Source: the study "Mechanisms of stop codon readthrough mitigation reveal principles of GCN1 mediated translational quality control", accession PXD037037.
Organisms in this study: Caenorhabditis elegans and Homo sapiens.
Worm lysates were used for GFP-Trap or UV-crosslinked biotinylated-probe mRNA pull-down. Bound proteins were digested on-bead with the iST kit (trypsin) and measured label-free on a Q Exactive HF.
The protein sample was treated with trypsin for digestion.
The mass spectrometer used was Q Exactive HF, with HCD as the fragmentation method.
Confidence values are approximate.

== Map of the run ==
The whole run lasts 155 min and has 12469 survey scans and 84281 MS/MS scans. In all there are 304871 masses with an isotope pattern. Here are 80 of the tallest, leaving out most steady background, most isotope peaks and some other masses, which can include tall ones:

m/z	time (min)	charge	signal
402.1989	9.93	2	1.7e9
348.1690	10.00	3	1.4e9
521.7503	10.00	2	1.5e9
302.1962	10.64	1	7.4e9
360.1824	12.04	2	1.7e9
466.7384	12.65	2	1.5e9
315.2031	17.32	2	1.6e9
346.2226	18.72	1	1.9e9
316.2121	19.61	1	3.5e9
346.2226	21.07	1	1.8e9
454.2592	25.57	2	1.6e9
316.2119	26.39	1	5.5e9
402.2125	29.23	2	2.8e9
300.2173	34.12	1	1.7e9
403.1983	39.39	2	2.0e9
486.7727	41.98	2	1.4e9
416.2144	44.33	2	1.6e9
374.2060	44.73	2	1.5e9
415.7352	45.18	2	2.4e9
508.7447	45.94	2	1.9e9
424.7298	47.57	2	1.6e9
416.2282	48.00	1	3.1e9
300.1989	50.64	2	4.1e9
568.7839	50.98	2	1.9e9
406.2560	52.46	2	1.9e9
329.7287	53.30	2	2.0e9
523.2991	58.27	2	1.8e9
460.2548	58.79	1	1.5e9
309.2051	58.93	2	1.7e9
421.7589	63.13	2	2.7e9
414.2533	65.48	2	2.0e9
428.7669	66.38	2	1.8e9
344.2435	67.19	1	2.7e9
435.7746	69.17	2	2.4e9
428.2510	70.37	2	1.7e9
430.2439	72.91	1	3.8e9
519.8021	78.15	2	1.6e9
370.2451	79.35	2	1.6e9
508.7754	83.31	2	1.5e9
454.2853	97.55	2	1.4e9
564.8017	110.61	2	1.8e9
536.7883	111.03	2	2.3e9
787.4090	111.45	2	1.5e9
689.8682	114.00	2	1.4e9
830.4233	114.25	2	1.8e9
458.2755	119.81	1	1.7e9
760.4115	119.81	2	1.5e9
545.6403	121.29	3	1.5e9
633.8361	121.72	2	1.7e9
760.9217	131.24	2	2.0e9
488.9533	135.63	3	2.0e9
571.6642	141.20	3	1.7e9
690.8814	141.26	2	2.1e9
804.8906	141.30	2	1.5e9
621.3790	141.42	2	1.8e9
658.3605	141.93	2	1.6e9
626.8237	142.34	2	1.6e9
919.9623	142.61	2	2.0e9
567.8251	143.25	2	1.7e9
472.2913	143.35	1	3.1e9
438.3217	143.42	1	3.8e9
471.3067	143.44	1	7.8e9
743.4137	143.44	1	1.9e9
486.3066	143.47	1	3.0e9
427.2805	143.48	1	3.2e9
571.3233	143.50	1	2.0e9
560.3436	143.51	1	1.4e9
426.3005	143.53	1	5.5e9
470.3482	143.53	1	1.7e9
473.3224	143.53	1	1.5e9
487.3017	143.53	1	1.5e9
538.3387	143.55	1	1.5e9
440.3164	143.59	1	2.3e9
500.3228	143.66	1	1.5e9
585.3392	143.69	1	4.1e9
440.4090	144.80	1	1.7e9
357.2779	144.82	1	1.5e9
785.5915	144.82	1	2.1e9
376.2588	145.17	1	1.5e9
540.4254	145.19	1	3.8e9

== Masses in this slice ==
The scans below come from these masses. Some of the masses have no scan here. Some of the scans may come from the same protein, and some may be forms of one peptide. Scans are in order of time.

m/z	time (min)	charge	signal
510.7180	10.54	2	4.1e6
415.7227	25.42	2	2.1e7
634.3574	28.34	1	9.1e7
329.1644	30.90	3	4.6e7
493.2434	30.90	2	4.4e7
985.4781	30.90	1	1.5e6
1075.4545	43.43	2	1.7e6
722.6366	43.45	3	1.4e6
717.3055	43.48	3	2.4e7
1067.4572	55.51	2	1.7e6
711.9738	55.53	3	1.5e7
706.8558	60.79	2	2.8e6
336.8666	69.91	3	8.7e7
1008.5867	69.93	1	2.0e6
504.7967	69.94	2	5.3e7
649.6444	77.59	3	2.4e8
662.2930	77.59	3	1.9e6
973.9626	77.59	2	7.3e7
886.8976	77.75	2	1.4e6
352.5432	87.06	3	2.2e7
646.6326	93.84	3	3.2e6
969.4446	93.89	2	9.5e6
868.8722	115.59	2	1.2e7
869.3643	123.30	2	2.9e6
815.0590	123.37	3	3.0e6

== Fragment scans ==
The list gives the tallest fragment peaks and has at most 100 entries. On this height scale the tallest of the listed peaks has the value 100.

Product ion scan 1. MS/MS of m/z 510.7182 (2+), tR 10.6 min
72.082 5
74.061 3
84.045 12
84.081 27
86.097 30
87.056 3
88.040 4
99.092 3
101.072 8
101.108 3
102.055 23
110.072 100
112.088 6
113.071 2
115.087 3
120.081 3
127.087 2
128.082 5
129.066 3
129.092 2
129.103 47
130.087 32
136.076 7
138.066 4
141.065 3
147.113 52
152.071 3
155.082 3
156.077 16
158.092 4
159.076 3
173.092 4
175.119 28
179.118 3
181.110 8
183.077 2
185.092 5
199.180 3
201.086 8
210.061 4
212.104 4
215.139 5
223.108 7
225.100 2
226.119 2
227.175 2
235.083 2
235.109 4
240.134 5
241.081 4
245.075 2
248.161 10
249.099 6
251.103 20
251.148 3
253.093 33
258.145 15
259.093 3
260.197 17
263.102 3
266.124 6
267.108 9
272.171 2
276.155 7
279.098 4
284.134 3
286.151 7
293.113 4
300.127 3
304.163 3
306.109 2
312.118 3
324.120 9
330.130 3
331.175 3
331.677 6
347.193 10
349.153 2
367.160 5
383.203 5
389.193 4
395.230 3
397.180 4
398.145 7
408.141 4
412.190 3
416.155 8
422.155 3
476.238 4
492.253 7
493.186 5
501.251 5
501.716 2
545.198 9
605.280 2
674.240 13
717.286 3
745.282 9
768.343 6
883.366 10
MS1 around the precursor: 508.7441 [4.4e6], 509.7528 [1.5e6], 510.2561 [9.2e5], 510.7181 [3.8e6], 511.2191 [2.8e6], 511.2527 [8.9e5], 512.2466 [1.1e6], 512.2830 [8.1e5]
Ranking:
1) HDYEEAEK [near certain, 99%]
Source protein: Ribosomal RNA processing protein 1 homolog (rrp-1, Q18674)
Peak annotations: 147.113 -> y1, 276.155 -> y2, 347.193 -> y3, 476.238 -> y4, 605.280 -> y5, 768.343 -> y6, 883.366 -> y7, 253.093 -> b2, 416.155 -> b3, 545.198 -> b4, 674.240 -> b5, 745.282 -> b6, 129.103 -> y1-H2O, 130.087 -> y1-NH3, 258.145 -> y2-H2O, 235.083 -> b2-H2O, 398.145 -> b3-H2O, 225.100 -> a2, 717.286 -> a6, 501.716 -> precursor-H2O 2+, 312.118 -> int(EEA-H2O), 330.130 -> int(EEA), 408.141 -> int(DYE), 422.155 -> int(YEE), 84.045 -> immonium E-H2O, 84.081 -> immonium K-NH3, 88.040 -> immonium D, 101.108 -> immonium K, 102.055 -> immonium E, 110.072 -> immonium H, 136.076 -> immonium Y

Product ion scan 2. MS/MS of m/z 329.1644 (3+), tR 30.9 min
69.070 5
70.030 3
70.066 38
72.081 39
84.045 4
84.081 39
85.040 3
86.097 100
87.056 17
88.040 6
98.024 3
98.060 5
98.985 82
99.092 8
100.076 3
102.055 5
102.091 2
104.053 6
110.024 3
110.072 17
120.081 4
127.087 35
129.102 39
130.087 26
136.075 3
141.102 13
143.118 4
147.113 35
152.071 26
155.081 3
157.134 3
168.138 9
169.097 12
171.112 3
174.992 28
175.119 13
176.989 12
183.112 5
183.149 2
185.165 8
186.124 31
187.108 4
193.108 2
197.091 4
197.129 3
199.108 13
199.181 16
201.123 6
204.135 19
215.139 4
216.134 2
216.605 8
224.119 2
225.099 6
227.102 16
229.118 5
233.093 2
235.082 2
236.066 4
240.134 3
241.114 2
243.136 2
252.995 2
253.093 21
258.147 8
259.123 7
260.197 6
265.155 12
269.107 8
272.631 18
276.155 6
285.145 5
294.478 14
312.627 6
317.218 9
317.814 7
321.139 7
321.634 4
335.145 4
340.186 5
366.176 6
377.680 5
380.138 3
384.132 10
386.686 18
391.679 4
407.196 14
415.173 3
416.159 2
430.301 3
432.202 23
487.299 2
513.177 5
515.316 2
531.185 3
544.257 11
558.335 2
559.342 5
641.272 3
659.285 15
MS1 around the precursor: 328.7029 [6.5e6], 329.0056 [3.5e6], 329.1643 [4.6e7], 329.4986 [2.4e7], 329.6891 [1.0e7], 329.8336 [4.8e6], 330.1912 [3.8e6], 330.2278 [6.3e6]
Ranking:
1) NVIDHMEK [near certain, 99%]
Source protein: Translationally-controlled tumor protein homolog (tct-1, Q93573)
Peak annotations: 147.113 -> y1, 276.155 -> y2, 407.196 -> y3, 544.257 -> y4, 272.631 -> y4 2+, 659.285 -> y5, 386.686 -> y6 2+, 129.102 -> y1-H2O, 130.087 -> y1-NH3, 258.147 -> y2-H2O, 641.272 -> y5-H2O, 321.139 -> y5-H2O 2+, 321.634 -> y5-NH3 2+, 377.680 -> y6-H2O 2+, 197.091 -> b2-NH3, 87.056 -> a1, 186.124 -> a2, 366.176 -> int(IDH), 384.132 -> int(DHM), 513.177 -> int(DHME), 72.081 -> immonium V, 84.045 -> immonium E-H2O, 84.081 -> immonium K-NH3, 86.097 -> immonium L/I, 88.040 -> immonium D, 102.055 -> immonium E, 104.053 -> immonium M, 110.072 -> immonium H

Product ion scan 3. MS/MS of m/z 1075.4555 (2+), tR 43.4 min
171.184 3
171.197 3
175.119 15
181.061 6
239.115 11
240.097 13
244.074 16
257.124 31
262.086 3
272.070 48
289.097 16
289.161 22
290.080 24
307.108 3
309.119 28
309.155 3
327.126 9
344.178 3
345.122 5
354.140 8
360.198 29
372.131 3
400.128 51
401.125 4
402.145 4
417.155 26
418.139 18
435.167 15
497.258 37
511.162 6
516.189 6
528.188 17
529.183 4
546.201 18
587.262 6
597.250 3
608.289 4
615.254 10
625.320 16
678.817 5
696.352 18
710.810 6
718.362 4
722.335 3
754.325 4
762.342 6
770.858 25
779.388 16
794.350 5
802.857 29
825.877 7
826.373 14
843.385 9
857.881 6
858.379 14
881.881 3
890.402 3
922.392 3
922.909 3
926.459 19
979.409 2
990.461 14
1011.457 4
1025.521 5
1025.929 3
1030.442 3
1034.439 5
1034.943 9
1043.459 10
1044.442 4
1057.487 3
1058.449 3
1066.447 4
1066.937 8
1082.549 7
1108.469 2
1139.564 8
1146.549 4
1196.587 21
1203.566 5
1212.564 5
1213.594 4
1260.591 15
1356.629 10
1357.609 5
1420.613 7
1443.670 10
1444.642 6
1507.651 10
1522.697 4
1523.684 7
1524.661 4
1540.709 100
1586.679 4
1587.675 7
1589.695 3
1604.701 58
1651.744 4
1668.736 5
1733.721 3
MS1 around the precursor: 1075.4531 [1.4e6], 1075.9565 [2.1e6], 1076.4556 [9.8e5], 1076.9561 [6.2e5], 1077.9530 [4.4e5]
Ranking:
1) EC(+57.02)QQPSC(+57.02)GGGVFM(+15.99)AQHANR [near certain, 99%]
Source protein: Ubiquitin-like protein 1-ribosomal protein eS31 fusion protein (rps-27A, P37165)
Peak annotations: 175.119 -> y1, 289.161 -> y2, 360.198 -> y3, 497.258 -> y4, 625.320 -> y5, 696.352 -> y6, 843.385 -> y7, 990.461 -> y8, 1146.549 -> y10, 1203.566 -> y11, 1260.591 -> y12, 1420.613 -> y13, 710.810 -> y13 2+, 1507.651 -> y14, 754.325 -> y14 2+, 1604.701 -> y15, 802.857 -> y15 2+, 290.080 -> b2, 418.139 -> b3, 546.201 -> b4, 608.289 -> y5-NH3, 779.388 -> y7-CH4SO, 826.373 -> y7-NH3, 926.459 -> y8-CH4SO, 1025.521 -> y9-CH4SO, 1082.549 -> y10-CH4SO, 1139.564 -> y11-CH4SO, 1196.587 -> y12-CH4SO, 1356.629 -> y13-CH4SO, 678.817 -> y13-CH4SO 2+, 722.335 -> y14-CH4SO 2+, 1540.709 -> y15-CH4SO, 1586.679 -> y15-H2O, 1587.675 -> y15-NH3, 770.858 -> y15-CH4SO 2+, 794.350 -> y15-NH3 2+, 857.881 -> y16-H2O 2+, 858.379 -> y16-NH3 2+, 922.392 -> y17-NH3 2+, 272.070 -> b2-H2O, 400.128 -> b3-H2O, 528.188 -> b4-H2O, 262.086 -> a2, 1066.447 -> precursor-H2O 2+, 1066.937 -> precursor-NH3 2+, 257.124 -> int(QQ), 289.097 -> int(C(+57.02)Q), 345.122 -> int(PSC(+57.02)), 402.145 -> int(PSC(+57.02)G), 417.155 -> int(C(+57.02)QQ), 516.189 -> int(PSC(+57.02)GGG)

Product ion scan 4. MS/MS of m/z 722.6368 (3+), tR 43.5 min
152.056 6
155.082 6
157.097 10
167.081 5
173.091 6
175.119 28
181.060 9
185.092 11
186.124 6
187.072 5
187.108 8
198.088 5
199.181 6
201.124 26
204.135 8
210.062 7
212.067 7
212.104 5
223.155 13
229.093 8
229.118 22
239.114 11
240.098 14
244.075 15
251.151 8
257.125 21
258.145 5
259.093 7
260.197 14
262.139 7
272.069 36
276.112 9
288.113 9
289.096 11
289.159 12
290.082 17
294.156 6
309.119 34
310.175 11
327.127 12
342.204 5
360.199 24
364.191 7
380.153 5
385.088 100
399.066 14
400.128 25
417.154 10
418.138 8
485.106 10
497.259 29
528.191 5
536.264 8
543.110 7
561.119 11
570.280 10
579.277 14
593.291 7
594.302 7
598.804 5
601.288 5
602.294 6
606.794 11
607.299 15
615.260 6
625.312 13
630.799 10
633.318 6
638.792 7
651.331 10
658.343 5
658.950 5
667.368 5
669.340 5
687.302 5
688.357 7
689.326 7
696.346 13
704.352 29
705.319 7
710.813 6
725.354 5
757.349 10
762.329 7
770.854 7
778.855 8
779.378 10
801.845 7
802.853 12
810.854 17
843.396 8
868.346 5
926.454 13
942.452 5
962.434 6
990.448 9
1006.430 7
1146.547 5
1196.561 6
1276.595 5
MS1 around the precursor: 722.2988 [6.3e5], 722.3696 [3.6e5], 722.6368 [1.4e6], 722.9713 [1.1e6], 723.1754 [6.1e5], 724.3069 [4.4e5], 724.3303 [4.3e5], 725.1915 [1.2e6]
Compared with scan 3, this peptide measures about 15.99 Da heavier. Shared peaks include that scan's b2, b3, y1, y2, y3, y4, y5 and y6. Moved by the same mass, divided by the ion's charge: scan 3's y12 to 1276.595, y14 2+ to 762.329, y15 2+ to 810.854.
Ranking:
1) EC(+57.02)QQPSC(+57.02)GGGVFM(+31.99)AQHANR [very likely, 85%]
Source protein: Ubiquitin-like protein 1-ribosomal protein eS31 fusion protein (rps-27A, P37165)
Peak annotations: 175.119 -> y1, 289.159 -> y2, 360.199 -> y3, 497.259 -> y4, 625.312 -> y5, 696.346 -> y6, 1276.595 -> y12, 638.792 -> y12 2+, 762.329 -> y14 2+, 810.854 -> y15 2+, 290.082 -> b2, 418.138 -> b3, 801.845 -> y15-H2O 2+, 272.069 -> b2-H2O, 400.128 -> b3-H2O, 528.191 -> b4-H2O, 417.154 -> int(C(+57.02)QQ)

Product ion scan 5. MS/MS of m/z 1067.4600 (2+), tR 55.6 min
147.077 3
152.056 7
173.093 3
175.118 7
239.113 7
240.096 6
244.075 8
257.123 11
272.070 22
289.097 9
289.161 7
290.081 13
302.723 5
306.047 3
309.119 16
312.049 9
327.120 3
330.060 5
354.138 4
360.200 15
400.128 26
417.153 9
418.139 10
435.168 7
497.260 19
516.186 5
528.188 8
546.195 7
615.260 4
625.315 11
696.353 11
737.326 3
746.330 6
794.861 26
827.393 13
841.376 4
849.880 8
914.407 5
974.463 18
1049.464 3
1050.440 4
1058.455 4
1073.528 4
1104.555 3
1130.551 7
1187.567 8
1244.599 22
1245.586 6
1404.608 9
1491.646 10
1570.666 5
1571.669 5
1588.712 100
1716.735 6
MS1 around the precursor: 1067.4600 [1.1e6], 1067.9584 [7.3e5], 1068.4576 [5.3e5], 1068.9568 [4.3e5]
Against scan 3, this peptide measures about 15.99 Da lighter. Shared peaks include that scan's b3, b4, y1, y2, y3, y4, y5 and y6. Moved by the same mass: that scan's y7 to 827.393, y8 to 974.463, y10 to 1130.551, y11 to 1187.567, y12 to 1244.599.
Ranking:
1) EC(+57.02)QQPSC(+57.02)GGGVFMAQHANR [near certain, 99%]
Source protein: Ubiquitin-like protein 1-ribosomal protein eS31 fusion protein (rps-27A, P37165)
Peak annotations: 175.118 -> y1, 289.161 -> y2, 360.200 -> y3, 497.260 -> y4, 625.315 -> y5, 696.353 -> y6, 827.393 -> y7, 974.463 -> y8, 1073.528 -> y9, 1130.551 -> y10, 1187.567 -> y11, 1244.599 -> y12, 1404.608 -> y13, 1491.646 -> y14, 746.330 -> y14 2+, 1588.712 -> y15, 794.861 -> y15 2+, 290.081 -> b2, 418.139 -> b3, 546.195 -> b4, 737.326 -> y14-H2O 2+, 1571.669 -> y15-NH3, 849.880 -> y16-H2O 2+, 914.407 -> y17-NH3 2+, 272.070 -> b2-H2O, 400.128 -> b3-H2O, 528.188 -> b4-H2O, 1058.455 -> precursor-H2O 2+, 257.123 -> int(QQ), 289.097 -> int(C(+57.02)Q), 417.153 -> int(C(+57.02)QQ), 516.186 -> int(PSC(+57.02)GGG)

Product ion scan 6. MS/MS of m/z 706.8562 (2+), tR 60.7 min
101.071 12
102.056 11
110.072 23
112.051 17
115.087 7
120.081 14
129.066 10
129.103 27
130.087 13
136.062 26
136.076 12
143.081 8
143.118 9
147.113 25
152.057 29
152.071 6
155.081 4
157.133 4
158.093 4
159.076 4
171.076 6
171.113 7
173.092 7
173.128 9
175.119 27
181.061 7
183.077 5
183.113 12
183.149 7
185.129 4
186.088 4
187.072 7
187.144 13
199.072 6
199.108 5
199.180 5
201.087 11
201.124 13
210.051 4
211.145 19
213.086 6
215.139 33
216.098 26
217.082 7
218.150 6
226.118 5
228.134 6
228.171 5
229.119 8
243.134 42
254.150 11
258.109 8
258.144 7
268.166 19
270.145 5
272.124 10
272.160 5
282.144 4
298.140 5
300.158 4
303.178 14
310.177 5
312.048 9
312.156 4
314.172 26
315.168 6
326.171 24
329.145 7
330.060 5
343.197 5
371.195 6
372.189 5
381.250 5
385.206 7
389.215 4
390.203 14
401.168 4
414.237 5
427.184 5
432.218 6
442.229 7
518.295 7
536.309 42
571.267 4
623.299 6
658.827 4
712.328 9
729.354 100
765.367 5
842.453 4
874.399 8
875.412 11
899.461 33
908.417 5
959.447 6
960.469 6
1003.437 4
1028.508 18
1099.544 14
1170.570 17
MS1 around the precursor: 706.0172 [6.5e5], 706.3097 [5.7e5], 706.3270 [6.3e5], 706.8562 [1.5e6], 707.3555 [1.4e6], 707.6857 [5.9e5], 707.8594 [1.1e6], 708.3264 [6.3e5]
Ranking:
1) IEAAEGIPAEEQR [near certain, 99%]
Source protein: Ubiquitin-like protein 1-ribosomal protein eS31 fusion protein (rps-27A, P37165)
Peak annotations: 175.119 -> y1, 303.178 -> y2, 432.218 -> y3, 729.354 -> y6, 842.453 -> y7, 899.461 -> y8, 1028.508 -> y9, 1099.544 -> y10, 1170.570 -> y11, 243.134 -> b2, 314.172 -> b3, 385.206 -> b4, 571.267 -> b6, 158.093 -> y1-NH3, 712.328 -> y6-NH3, 215.139 -> a2, 258.109 -> int(AEG), 268.166 -> int(GIP), 272.124 -> int(EAA), 282.144 -> int(EGI-H2O), 298.140 -> int(PAE), 300.158 -> int(EGI), 329.145 -> int(AAEG), 371.195 -> int(AEGI), 401.168 -> int(EAAE), 427.184 -> int(PAEE), 101.071 -> immonium Q, 102.056 -> immonium E

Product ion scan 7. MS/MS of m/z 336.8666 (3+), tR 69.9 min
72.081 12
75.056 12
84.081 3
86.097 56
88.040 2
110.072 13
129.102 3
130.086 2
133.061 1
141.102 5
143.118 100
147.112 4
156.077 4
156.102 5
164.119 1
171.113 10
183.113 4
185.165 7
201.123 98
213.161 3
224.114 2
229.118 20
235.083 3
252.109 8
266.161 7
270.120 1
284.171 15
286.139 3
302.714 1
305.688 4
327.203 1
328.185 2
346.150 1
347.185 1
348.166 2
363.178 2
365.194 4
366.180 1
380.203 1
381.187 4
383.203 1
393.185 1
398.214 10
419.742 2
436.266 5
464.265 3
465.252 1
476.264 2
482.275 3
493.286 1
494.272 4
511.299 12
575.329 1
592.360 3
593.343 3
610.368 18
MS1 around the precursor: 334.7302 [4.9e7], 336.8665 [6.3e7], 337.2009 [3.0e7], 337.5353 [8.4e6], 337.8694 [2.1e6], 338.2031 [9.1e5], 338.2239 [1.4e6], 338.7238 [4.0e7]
Ranking:
1) GIDIVLNHK [near certain, 99%]
Source protein: Translationally-controlled tumor protein homolog (tct-1, Q93573)
Peak annotations: 147.112 -> y1, 284.171 -> y2, 398.214 -> y3, 511.299 -> y4, 610.368 -> y5, 305.688 -> y5 2+, 419.742 -> y7 2+, 171.113 -> b2, 286.139 -> b3, 129.102 -> y1-H2O, 130.086 -> y1-NH3, 266.161 -> y2-H2O, 380.203 -> y3-H2O, 381.187 -> y3-NH3, 493.286 -> y4-H2O, 494.272 -> y4-NH3, 593.343 -> y5-NH3, 143.118 -> a2, 185.165 -> int(IV-CO), 201.123 -> int(ID-CO), 213.161 -> int(IV), 224.114 -> int(NH-CO), 229.118 -> int(ID), 252.109 -> int(NH), 327.203 -> int(VLN), 328.185 -> int(DIV), 365.194 -> int(LNH), 464.265 -> int(VLNH), 72.081 -> immonium V, 84.081 -> immonium K-NH3, 86.097 -> immonium L/I, 88.040 -> immonium D, 110.072 -> immonium H

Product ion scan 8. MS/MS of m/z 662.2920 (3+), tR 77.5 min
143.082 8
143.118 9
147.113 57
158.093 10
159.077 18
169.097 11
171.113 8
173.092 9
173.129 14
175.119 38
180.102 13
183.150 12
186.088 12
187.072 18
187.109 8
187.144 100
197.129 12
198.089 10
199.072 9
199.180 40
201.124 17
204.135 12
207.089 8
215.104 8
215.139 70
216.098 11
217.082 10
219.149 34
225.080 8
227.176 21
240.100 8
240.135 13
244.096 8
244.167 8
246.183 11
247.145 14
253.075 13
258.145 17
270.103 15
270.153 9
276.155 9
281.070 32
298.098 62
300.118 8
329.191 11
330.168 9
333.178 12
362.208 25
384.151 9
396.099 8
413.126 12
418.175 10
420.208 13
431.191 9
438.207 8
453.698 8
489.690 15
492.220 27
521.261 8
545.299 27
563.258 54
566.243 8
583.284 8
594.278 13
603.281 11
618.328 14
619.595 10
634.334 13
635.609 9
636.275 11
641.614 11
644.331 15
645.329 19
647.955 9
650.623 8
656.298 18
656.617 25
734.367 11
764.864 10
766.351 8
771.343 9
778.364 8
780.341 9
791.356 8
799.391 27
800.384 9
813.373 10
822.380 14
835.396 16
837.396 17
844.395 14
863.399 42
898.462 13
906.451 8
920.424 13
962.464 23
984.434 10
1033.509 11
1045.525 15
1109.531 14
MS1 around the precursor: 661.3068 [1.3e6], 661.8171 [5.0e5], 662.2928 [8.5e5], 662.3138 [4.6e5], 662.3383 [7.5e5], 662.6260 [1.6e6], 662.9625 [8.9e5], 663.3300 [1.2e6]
Ranking:
1) C(+57.02)HDTLVVDTATAAATSGEK, carrying a calcium ion in place of two protons (+37.947 Da) at an undetermined site [very likely, 90%]
Source protein: Ubiquitin-like protein 1-ribosomal protein eS31 fusion protein (rps-27A, P37165)
Peak annotations: 147.113 -> y1, 276.155 -> y2, 333.178 -> y3, 420.208 -> y4, 521.261 -> y5, 734.367 -> y8, 906.451 -> y10, 844.395 -> y17 2+, 298.098 -> b2, 413.126 -> b3, 489.690 -> b8 2+, 258.145 -> y2-H2O, 645.329 -> y7-H2O, 778.364 -> y16-NH3 2+, 835.396 -> y17-H2O 2+, 270.103 -> a2, 656.298 -> precursor-H2O 3+, 656.617 -> precursor-NH3 3+, 330.168 -> int(DTL)

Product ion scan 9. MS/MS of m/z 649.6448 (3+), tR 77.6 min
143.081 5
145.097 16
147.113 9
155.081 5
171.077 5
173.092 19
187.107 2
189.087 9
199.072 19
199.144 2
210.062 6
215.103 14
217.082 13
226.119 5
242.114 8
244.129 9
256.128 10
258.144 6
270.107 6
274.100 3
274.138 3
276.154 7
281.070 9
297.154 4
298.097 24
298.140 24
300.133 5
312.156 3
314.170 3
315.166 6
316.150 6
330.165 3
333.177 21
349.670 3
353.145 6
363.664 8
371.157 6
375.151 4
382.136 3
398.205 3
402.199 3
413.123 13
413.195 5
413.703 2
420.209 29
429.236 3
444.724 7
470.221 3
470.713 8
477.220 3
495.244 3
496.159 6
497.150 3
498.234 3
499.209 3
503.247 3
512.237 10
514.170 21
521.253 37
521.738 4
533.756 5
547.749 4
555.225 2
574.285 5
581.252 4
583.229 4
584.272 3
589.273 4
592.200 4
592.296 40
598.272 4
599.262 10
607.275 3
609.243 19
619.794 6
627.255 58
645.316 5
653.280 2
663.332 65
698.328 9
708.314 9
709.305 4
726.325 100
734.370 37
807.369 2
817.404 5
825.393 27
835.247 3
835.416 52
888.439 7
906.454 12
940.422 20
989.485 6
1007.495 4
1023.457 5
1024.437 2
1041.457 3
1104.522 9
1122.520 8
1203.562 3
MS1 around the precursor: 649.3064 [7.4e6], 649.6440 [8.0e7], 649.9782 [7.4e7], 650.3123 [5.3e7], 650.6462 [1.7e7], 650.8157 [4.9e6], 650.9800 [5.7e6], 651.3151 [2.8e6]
Relative to scan 8, this peptide measures about 37.94 Da lighter. Shared peaks include scan 8's b3, y1, y2, y3, y4, y5, y8 and y10. Shifted by that mass, divided by the ion's charge: scan 8's b8 2+ to 470.713.
Ranking:
1) C(+57.02)HDTLVVDTATAAATSGEK [near certain, 99%]
Source protein: Ubiquitin-like protein 1-ribosomal protein eS31 fusion protein (rps-27A, P37165)
Peak annotations: 147.113 -> y1, 276.154 -> y2, 333.177 -> y3, 420.209 -> y4, 521.253 -> y5, 592.296 -> y6, 663.332 -> y7, 734.370 -> y8, 835.416 -> y9, 906.454 -> y10, 1007.495 -> y11, 1122.520 -> y12, 298.097 -> b2, 413.123 -> b3, 514.170 -> b4, 627.255 -> b5, 726.325 -> b6, 363.664 -> b6 2+, 825.393 -> b7, 413.195 -> b7 2+, 940.422 -> b8, 470.713 -> b8 2+, 1041.457 -> b9, 607.275 -> b11 2+, 258.144 -> y2-H2O, 315.166 -> y3-H2O, 316.150 -> y3-NH3, 402.199 -> y4-H2O, 503.247 -> y5-H2O, 574.285 -> y6-H2O, 645.316 -> y7-H2O, 817.404 -> y9-H2O, 888.439 -> y10-H2O, 444.724 -> y10-H2O 2+, 989.485 -> y11-H2O, 495.244 -> y11-H2O 2+, 1104.522 -> y12-H2O, 496.159 -> b4-H2O, 609.243 -> b5-H2O, 708.314 -> b6-H2O, 807.369 -> b7-H2O, 1023.457 -> b9-H2O, 512.237 -> b9-H2O 2+, 547.749 -> b10-H2O 2+, 598.272 -> b11-H2O 2+, 270.107 -> a2, 599.262 -> a5, 698.328 -> a6, 143.081 -> int(AA), 145.097 -> int(TA-CO), 155.081 -> int(TA-H2O), 171.077 -> int(TS-H2O), 173.092 -> int(TA), 187.107 -> int(VD-CO), 189.087 -> int(TS), 199.072 -> int(DT-H2O), 199.144 -> int(VV), 215.103 -> int(VD), 217.082 -> int(DT), 226.119 -> int(ATA-H2O), 244.129 -> int(ATA), 256.128 -> int(TAT-H2O), 274.138 -> int(TAT), 312.156 -> int(DTL-H2O), 314.170 -> int(VVD), 330.165 -> int(DTL), 375.151 -> int(TSGE), 429.236 -> int(DTLV)

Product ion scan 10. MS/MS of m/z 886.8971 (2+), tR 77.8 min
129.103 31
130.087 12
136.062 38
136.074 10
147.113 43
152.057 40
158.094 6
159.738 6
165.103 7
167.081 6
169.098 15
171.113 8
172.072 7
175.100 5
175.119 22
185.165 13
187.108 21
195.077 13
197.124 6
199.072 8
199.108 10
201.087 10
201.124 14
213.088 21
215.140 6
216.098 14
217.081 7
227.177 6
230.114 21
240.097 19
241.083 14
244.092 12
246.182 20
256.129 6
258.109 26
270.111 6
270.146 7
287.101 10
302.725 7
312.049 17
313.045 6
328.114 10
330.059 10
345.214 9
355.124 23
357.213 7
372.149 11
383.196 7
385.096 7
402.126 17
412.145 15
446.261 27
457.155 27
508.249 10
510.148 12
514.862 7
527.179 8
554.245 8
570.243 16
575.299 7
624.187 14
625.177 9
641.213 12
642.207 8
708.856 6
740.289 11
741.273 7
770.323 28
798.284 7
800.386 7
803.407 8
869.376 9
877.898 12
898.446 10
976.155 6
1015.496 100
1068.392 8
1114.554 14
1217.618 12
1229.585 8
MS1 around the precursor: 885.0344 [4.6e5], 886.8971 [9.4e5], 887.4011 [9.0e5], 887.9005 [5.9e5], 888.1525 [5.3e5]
Ranking:
1) QENGDDVPDDEIAEVK [near certain, 99%]
Source protein: Ribosomal RNA processing protein 1 homolog (rrp-1, Q18674)
Peak annotations: 147.113 -> y1, 246.182 -> y2, 446.261 -> y4, 803.407 -> y7, 1015.496 -> y9, 508.249 -> y9 2+, 1114.554 -> y10, 1229.585 -> y11, 258.109 -> b2, 372.149 -> b3, 129.103 -> y1-H2O, 130.087 -> y1-NH3, 357.213 -> y3-H2O, 240.097 -> b2-H2O, 241.083 -> b2-NH3, 355.124 -> b3-NH3, 412.145 -> b4-NH3, 527.179 -> b5-NH3, 641.213 -> b6-H2O, 642.207 -> b6-NH3, 740.289 -> b7-H2O, 741.273 -> b7-NH3, 1068.392 -> b10-NH3, 230.114 -> a2, 877.898 -> precursor-H2O 2+, 287.101 -> int(NGD), 328.114 -> int(PDD), 402.126 -> int(NGDD), 457.155 -> int(PDDE), 570.243 -> int(PDDEI)

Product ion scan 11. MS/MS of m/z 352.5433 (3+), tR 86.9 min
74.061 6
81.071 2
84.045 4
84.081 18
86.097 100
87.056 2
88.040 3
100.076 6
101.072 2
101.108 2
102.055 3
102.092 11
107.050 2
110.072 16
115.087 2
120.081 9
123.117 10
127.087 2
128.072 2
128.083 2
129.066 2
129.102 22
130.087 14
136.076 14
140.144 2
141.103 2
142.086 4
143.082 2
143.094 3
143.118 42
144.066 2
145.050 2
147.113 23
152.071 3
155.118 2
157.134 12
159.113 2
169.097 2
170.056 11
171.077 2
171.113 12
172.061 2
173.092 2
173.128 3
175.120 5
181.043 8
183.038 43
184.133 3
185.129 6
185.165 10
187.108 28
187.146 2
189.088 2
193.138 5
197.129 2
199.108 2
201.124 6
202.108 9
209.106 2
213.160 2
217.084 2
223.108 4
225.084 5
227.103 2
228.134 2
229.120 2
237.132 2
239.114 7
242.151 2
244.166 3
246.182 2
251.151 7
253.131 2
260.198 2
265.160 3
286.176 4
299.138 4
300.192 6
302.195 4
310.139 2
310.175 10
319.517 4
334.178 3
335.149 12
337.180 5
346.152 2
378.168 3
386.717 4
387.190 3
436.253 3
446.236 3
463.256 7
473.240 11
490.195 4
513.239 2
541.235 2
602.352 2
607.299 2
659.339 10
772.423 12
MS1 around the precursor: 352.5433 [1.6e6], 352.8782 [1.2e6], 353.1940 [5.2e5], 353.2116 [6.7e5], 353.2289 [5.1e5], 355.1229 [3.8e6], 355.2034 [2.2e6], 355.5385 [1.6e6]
Ranking:
1) LAVLK(+58.01)YYK [likely, 75%]
Source protein: Ubiquitin-like protein 1-ribosomal protein eS31 fusion protein (rps-27A, P37165) (or a close relative), if the peptide is right
Peak annotations: 147.113 -> y1, 74.061 -> y1 2+, 310.175 -> y2, 473.240 -> y3, 659.339 -> y4, 772.423 -> y5, 386.717 -> y5 2+, 436.253 -> y6 2+, 185.129 -> b2, 129.102 -> y1-H2O, 130.087 -> y1-NH3, 463.256 -> y7-NH3 2+, 157.134 -> a2, 513.239 -> int(K(+58.01)YY), 84.081 -> immonium K-NH3, 86.097 -> immonium L/I, 101.108 -> immonium K, 136.076 -> immonium Y

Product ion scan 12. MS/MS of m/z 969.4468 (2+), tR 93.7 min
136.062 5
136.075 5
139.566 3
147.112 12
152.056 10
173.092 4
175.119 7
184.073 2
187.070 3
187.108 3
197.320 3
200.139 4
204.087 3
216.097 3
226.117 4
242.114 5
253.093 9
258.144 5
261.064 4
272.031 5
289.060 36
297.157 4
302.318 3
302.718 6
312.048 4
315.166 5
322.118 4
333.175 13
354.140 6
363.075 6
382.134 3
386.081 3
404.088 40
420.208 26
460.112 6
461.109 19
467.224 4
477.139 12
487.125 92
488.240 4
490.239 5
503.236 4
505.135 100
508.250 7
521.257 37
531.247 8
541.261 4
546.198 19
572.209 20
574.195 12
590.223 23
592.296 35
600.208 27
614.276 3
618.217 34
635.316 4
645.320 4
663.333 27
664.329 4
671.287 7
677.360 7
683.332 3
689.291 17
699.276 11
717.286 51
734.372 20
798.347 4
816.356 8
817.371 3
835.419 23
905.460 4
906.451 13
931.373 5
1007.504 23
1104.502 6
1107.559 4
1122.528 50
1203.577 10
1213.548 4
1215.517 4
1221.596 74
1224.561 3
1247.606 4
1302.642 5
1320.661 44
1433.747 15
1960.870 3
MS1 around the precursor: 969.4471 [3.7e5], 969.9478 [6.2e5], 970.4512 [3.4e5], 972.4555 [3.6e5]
Relative to scan 9, the neutral mass is about 9.03 Da lighter. Recurring here: scan 9's y5, y6, y7, y8, y9, y10, y11 and y12. Shifted by that mass: scan 9's b2 to 289.060, b3 to 404.088, b4 to 505.135, b5 to 618.217, b6 to 717.286.
Ranking:
1) C(+47.98)HDTLVVDTATAAATSGEK [very likely, 85%]
Source protein: Ubiquitin-like protein 1-ribosomal protein eS31 fusion protein (rps-27A, P37165)
Peak annotations: 147.112 -> y1, 333.175 -> y3, 420.208 -> y4, 521.257 -> y5, 592.296 -> y6, 663.333 -> y7, 734.372 -> y8, 835.419 -> y9, 906.451 -> y10, 1007.504 -> y11, 1122.528 -> y12, 1221.596 -> y13, 1320.661 -> y14, 1433.747 -> y15, 289.060 -> b2, 404.088 -> b3, 505.135 -> b4, 618.217 -> b5, 717.286 -> b6, 816.356 -> b7, 931.373 -> b8, 258.144 -> y2-H2O, 315.166 -> y3-H2O, 645.320 -> y7-H2O, 1203.577 -> y13-H2O, 1302.642 -> y14-H2O, 386.081 -> b3-H2O, 487.125 -> b4-H2O, 600.208 -> b5-H2O, 699.276 -> b6-H2O, 798.347 -> b7-H2O, 261.064 -> a2, 477.139 -> a4, 590.223 -> a5, 689.291 -> a6, 173.092 -> int(TA), 187.070 -> int(GE), 253.093 -> int(HD), 354.140 -> int(HDT), 467.224 -> int(HDTL)

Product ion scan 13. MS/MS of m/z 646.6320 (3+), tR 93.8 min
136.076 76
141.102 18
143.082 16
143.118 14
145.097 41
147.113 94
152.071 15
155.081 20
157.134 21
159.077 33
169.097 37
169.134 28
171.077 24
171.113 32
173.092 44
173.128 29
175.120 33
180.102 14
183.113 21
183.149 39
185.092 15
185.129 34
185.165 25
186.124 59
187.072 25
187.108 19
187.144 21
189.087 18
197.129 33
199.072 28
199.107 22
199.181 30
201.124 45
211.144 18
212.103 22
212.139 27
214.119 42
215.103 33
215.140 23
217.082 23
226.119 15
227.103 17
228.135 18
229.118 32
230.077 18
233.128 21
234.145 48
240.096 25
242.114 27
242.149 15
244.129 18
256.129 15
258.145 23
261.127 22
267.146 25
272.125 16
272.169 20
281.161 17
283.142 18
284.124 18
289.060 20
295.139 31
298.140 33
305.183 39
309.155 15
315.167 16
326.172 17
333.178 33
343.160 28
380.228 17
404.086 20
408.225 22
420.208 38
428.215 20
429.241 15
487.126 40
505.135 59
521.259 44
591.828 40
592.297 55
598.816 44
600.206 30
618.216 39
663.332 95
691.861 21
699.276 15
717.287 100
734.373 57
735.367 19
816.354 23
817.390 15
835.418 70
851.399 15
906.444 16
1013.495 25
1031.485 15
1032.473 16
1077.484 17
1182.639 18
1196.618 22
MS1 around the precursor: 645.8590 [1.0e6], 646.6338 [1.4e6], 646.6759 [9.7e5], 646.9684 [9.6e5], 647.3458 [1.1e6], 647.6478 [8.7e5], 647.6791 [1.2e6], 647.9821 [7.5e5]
The same neutral mass as scan 12, at another charge and at about the same time. Recurring here: that scan's y3, y4, y5, y6, y7, y8, y9 and y10.
Ranking:
1) C(+47.98)HDTLVVDTATAAATSGEK [very likely, 85%]
Source protein: Ubiquitin-like protein 1-ribosomal protein eS31 fusion protein (rps-27A, P37165)
Peak annotations: 147.113 -> y1, 333.178 -> y3, 420.208 -> y4, 521.259 -> y5, 261.127 -> y5 2+, 592.297 -> y6, 663.332 -> y7, 734.373 -> y8, 835.418 -> y9, 906.444 -> y10, 289.060 -> b2, 404.086 -> b3, 505.135 -> b4, 618.216 -> b5, 717.287 -> b6, 816.354 -> b7, 258.145 -> y2-H2O, 315.167 -> y3-H2O, 487.126 -> b4-H2O, 600.206 -> b5-H2O, 699.276 -> b6-H2O, 214.119 -> int(AAA), 226.119 -> int(ATA-H2O), 244.129 -> int(ATA)

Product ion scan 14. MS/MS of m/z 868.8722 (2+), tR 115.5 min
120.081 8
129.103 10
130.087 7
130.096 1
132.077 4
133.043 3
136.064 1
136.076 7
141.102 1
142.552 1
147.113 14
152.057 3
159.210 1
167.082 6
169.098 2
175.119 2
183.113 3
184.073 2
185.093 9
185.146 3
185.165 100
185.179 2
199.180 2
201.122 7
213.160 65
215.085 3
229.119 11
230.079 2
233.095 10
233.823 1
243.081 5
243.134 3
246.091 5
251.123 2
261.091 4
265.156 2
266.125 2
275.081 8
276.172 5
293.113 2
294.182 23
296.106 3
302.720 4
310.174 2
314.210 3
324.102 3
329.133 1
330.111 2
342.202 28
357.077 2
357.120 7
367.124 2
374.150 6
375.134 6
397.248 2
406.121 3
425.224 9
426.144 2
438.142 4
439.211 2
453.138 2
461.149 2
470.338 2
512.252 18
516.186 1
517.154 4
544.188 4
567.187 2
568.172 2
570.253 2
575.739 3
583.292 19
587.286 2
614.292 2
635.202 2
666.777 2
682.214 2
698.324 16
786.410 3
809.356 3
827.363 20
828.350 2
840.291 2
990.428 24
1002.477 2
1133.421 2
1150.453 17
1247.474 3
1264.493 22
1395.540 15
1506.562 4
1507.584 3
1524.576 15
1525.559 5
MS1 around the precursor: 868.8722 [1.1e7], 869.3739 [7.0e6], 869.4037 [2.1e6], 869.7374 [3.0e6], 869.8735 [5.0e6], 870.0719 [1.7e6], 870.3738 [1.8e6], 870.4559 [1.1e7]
Ranking:
1) LVEMNC(+57.02)YEDASMFK [near certain, 99%]
Source protein: Translationally-controlled tumor protein homolog (tct-1, Q93573)
Peak annotations: 147.113 -> y1, 294.182 -> y2, 425.224 -> y3, 512.252 -> y4, 583.292 -> y5, 698.324 -> y6, 827.363 -> y7, 990.428 -> y8, 1150.453 -> y9, 575.739 -> y9 2+, 1264.493 -> y10, 1395.540 -> y11, 1524.576 -> y12, 213.160 -> b2, 342.202 -> b3, 587.286 -> b5, 129.103 -> y1-H2O, 130.087 -> y1-NH3, 276.172 -> y2-H2O, 809.356 -> y7-H2O, 1133.421 -> y9-NH3, 1247.474 -> y10-NH3, 1506.562 -> y12-H2O, 570.253 -> b5-NH3, 185.165 -> a2, 314.210 -> a3, 201.122 -> int(VE-CO), 229.119 -> int(VE), 233.095 -> int(EM-CO), 243.081 -> int(EM-H2O), 246.091 -> int(MN), 261.091 -> int(EM), 275.081 -> int(NC(+57.02)), 293.113 -> int(YE), 296.106 -> int(C(+57.02)Y-CO), 324.102 -> int(C(+57.02)Y), 357.120 -> int(EMN-H2O), 375.134 -> int(EMN), 406.121 -> int(MNC(+57.02)), 438.142 -> int(NC(+57.02)Y), 567.187 -> int(NC(+57.02)YE), 568.172 -> int(C(+57.02)YED), 120.081 -> immonium F, 133.043 -> immonium C(cam), 136.076 -> immonium Y

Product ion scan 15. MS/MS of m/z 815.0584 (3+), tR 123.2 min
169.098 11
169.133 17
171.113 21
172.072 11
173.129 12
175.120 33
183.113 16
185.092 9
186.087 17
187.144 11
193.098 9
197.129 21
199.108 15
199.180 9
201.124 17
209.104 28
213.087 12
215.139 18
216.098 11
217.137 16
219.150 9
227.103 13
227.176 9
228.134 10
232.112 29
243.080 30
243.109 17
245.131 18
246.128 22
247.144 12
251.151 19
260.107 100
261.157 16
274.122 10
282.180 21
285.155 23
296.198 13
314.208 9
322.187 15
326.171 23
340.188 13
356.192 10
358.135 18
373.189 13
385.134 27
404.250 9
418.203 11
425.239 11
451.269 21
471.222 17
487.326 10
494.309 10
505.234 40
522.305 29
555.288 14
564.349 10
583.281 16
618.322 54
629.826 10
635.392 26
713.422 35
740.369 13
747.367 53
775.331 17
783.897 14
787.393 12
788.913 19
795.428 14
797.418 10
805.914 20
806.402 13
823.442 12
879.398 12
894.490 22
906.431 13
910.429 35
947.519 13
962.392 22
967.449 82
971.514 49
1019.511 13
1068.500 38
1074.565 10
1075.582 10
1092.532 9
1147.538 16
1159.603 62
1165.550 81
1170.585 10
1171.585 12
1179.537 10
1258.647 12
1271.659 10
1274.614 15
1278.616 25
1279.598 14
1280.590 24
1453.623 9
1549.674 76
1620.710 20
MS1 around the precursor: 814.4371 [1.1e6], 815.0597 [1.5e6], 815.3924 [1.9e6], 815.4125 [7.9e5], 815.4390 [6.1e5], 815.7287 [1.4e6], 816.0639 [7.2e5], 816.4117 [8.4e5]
Ranking:
1) VC(+57.02)ISILHAPGDDPTGYELSNER [near certain, 99%]
Source protein: Ubiquitin-conjugating enzyme E2 G2 (ubc-14, Q9U1Q1)
Peak annotations: 175.120 -> y1, 418.203 -> y3, 505.234 -> y4, 618.322 -> y5, 747.367 -> y6, 910.429 -> y7, 967.449 -> y8, 1068.500 -> y9, 1165.550 -> y10, 583.281 -> y10 2+, 1280.590 -> y11, 1549.674 -> y14, 775.331 -> y14 2+, 1620.710 -> y15, 879.398 -> y16 2+, 1092.532 -> y20 2+, 260.107 -> b2, 373.189 -> b3, 823.442 -> b7, 894.490 -> b8, 1278.616 -> b12, 1147.538 -> y10-H2O, 555.288 -> b5-H2O, 232.112 -> a2, 169.098 -> int(AP), 171.113 -> int(PT-CO), 173.129 -> int(IS-CO), 183.113 -> int(IS-H2O), 185.092 -> int(DP-CO), 199.108 -> int(PT), 199.180 -> int(IL-CO), 201.124 -> int(IS), 209.104 -> int(HA), 213.087 -> int(DP), 227.176 -> int(IL), 246.128 -> int(C(+57.02)I-CO), 251.151 -> int(LH), 274.122 -> int(C(+57.02)I), 296.198 -> int(ISI-H2O), 314.208 -> int(ISI), 322.187 -> int(LHA), 385.134 -> int(PGDD), 451.269 -> int(SILH)

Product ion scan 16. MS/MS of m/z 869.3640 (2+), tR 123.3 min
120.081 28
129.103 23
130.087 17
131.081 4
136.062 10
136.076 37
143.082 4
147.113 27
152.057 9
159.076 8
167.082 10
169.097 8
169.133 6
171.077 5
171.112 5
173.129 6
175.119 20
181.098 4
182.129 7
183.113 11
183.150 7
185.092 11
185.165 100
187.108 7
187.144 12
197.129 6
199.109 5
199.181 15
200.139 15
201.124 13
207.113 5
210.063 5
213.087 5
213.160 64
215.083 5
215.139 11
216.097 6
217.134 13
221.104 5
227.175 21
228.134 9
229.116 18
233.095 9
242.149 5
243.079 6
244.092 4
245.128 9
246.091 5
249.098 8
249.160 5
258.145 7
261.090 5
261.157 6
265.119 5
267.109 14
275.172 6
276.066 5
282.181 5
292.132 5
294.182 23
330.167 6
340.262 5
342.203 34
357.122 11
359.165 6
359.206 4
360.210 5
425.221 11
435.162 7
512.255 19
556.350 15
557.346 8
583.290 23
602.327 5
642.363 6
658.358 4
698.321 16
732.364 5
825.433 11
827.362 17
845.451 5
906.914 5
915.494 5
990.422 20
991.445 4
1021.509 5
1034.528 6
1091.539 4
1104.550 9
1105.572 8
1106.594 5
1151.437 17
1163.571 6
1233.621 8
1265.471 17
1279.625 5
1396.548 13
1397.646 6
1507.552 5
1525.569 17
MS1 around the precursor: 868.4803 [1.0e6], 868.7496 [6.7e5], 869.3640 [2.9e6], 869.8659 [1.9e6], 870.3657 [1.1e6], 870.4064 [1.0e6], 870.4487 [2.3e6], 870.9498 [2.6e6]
Compared with scan 14, this peptide measures about 0.98 Da heavier. Shared peaks include that scan's y1, y2, y3, y4, y5, y6, y7 and y8. Moved by the same mass: that scan's y10 to 1265.471, y12 to 1525.569.
Ranking:
1) LVEMN(+0.98)C(+57.02)YEDASMFK [very likely, 95%]
Source protein: Translationally-controlled tumor protein homolog (tct-1, Q93573)
Peak annotations: 147.113 -> y1, 294.182 -> y2, 425.221 -> y3, 512.255 -> y4, 583.290 -> y5, 698.321 -> y6, 827.362 -> y7, 990.422 -> y8, 1265.471 -> y10, 1525.569 -> y12, 213.160 -> b2, 342.203 -> b3, 129.103 -> y1-H2O, 130.087 -> y1-NH3, 1507.552 -> y12-H2O, 185.165 -> a2, 131.081 -> int(AS-CO), 159.076 -> int(AS), 233.095 -> int(EM-CO), 243.079 -> int(EM-H2O), 261.090 -> int(EM), 276.066 -> int(N(+0.98)C(+57.02)), 120.081 -> immonium F, 136.076 -> immonium Y

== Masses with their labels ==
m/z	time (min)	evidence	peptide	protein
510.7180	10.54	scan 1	HDYEEAEK	rrp-1
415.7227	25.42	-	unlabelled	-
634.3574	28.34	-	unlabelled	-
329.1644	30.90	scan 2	NVIDHMEK	tct-1
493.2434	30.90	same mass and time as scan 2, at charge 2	NVIDHMEK	tct-1
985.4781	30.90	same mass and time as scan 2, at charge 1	NVIDHMEK	tct-1
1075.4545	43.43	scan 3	EC(+57.02)QQPSC(+57.02)GGGVFM(+15.99)AQHANR	rps-27A
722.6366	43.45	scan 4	EC(+57.02)QQPSC(+57.02)GGGVFM(+31.99)AQHANR	rps-27A
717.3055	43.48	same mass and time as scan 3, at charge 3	EC(+57.02)QQPSC(+57.02)GGGVFM(+15.99)AQHANR	rps-27A
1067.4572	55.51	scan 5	EC(+57.02)QQPSC(+57.02)GGGVFMAQHANR	rps-27A
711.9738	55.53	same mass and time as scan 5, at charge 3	EC(+57.02)QQPSC(+57.02)GGGVFMAQHANR	rps-27A
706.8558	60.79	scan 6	IEAAEGIPAEEQR	rps-27A
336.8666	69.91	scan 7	GIDIVLNHK	tct-1
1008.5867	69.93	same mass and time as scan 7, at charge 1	GIDIVLNHK	tct-1
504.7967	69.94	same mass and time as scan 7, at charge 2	GIDIVLNHK	tct-1
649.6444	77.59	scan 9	C(+57.02)HDTLVVDTATAAATSGEK	rps-27A
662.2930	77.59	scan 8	C(+57.02)HDTLVVDTATAAATSGEK plus a calcium ion in place of two protons (+37.947 Da), site not determined	rps-27A
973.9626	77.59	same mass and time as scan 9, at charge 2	C(+57.02)HDTLVVDTATAAATSGEK	rps-27A
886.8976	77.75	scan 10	QENGDDVPDDEIAEVK	rrp-1
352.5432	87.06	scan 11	LAVLK(+58.01)YYK (uncertain)	rps-27A (or a close relative), if the peptide is right
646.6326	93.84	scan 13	C(+47.98)HDTLVVDTATAAATSGEK	rps-27A
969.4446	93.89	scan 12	C(+47.98)HDTLVVDTATAAATSGEK	rps-27A
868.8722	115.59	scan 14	LVEMNC(+57.02)YEDASMFK	tct-1
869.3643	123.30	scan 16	LVEMN(+0.98)C(+57.02)YEDASMFK	tct-1
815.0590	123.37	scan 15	VC(+57.02)ISILHAPGDDPTGYELSNER	ubc-14

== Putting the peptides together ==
- Scans 1 and 10: 2 peptides of Ribosomal RNA processing protein 1 homolog (rrp-1, Q18674). These scans cover residues 298-305 and 341-356 of its 397 residues.
- Scans 2, 7, 14 and 16: 3 peptides of Translationally-controlled tumor protein homolog (tct-1, Q93573). These scans cover residues 67-89 and 98-105 of its 181 residues.
- Scans 3, 4, 5, 6, 8, 9, 12 and 13: 3 peptides of Ubiquitin-like protein 1-ribosomal protein eS31 fusion protein (rps-27A, P37165). These scans cover residues 28-40, 114-132 and 138-156 of its 163 residues. Scan 11 may belong here too.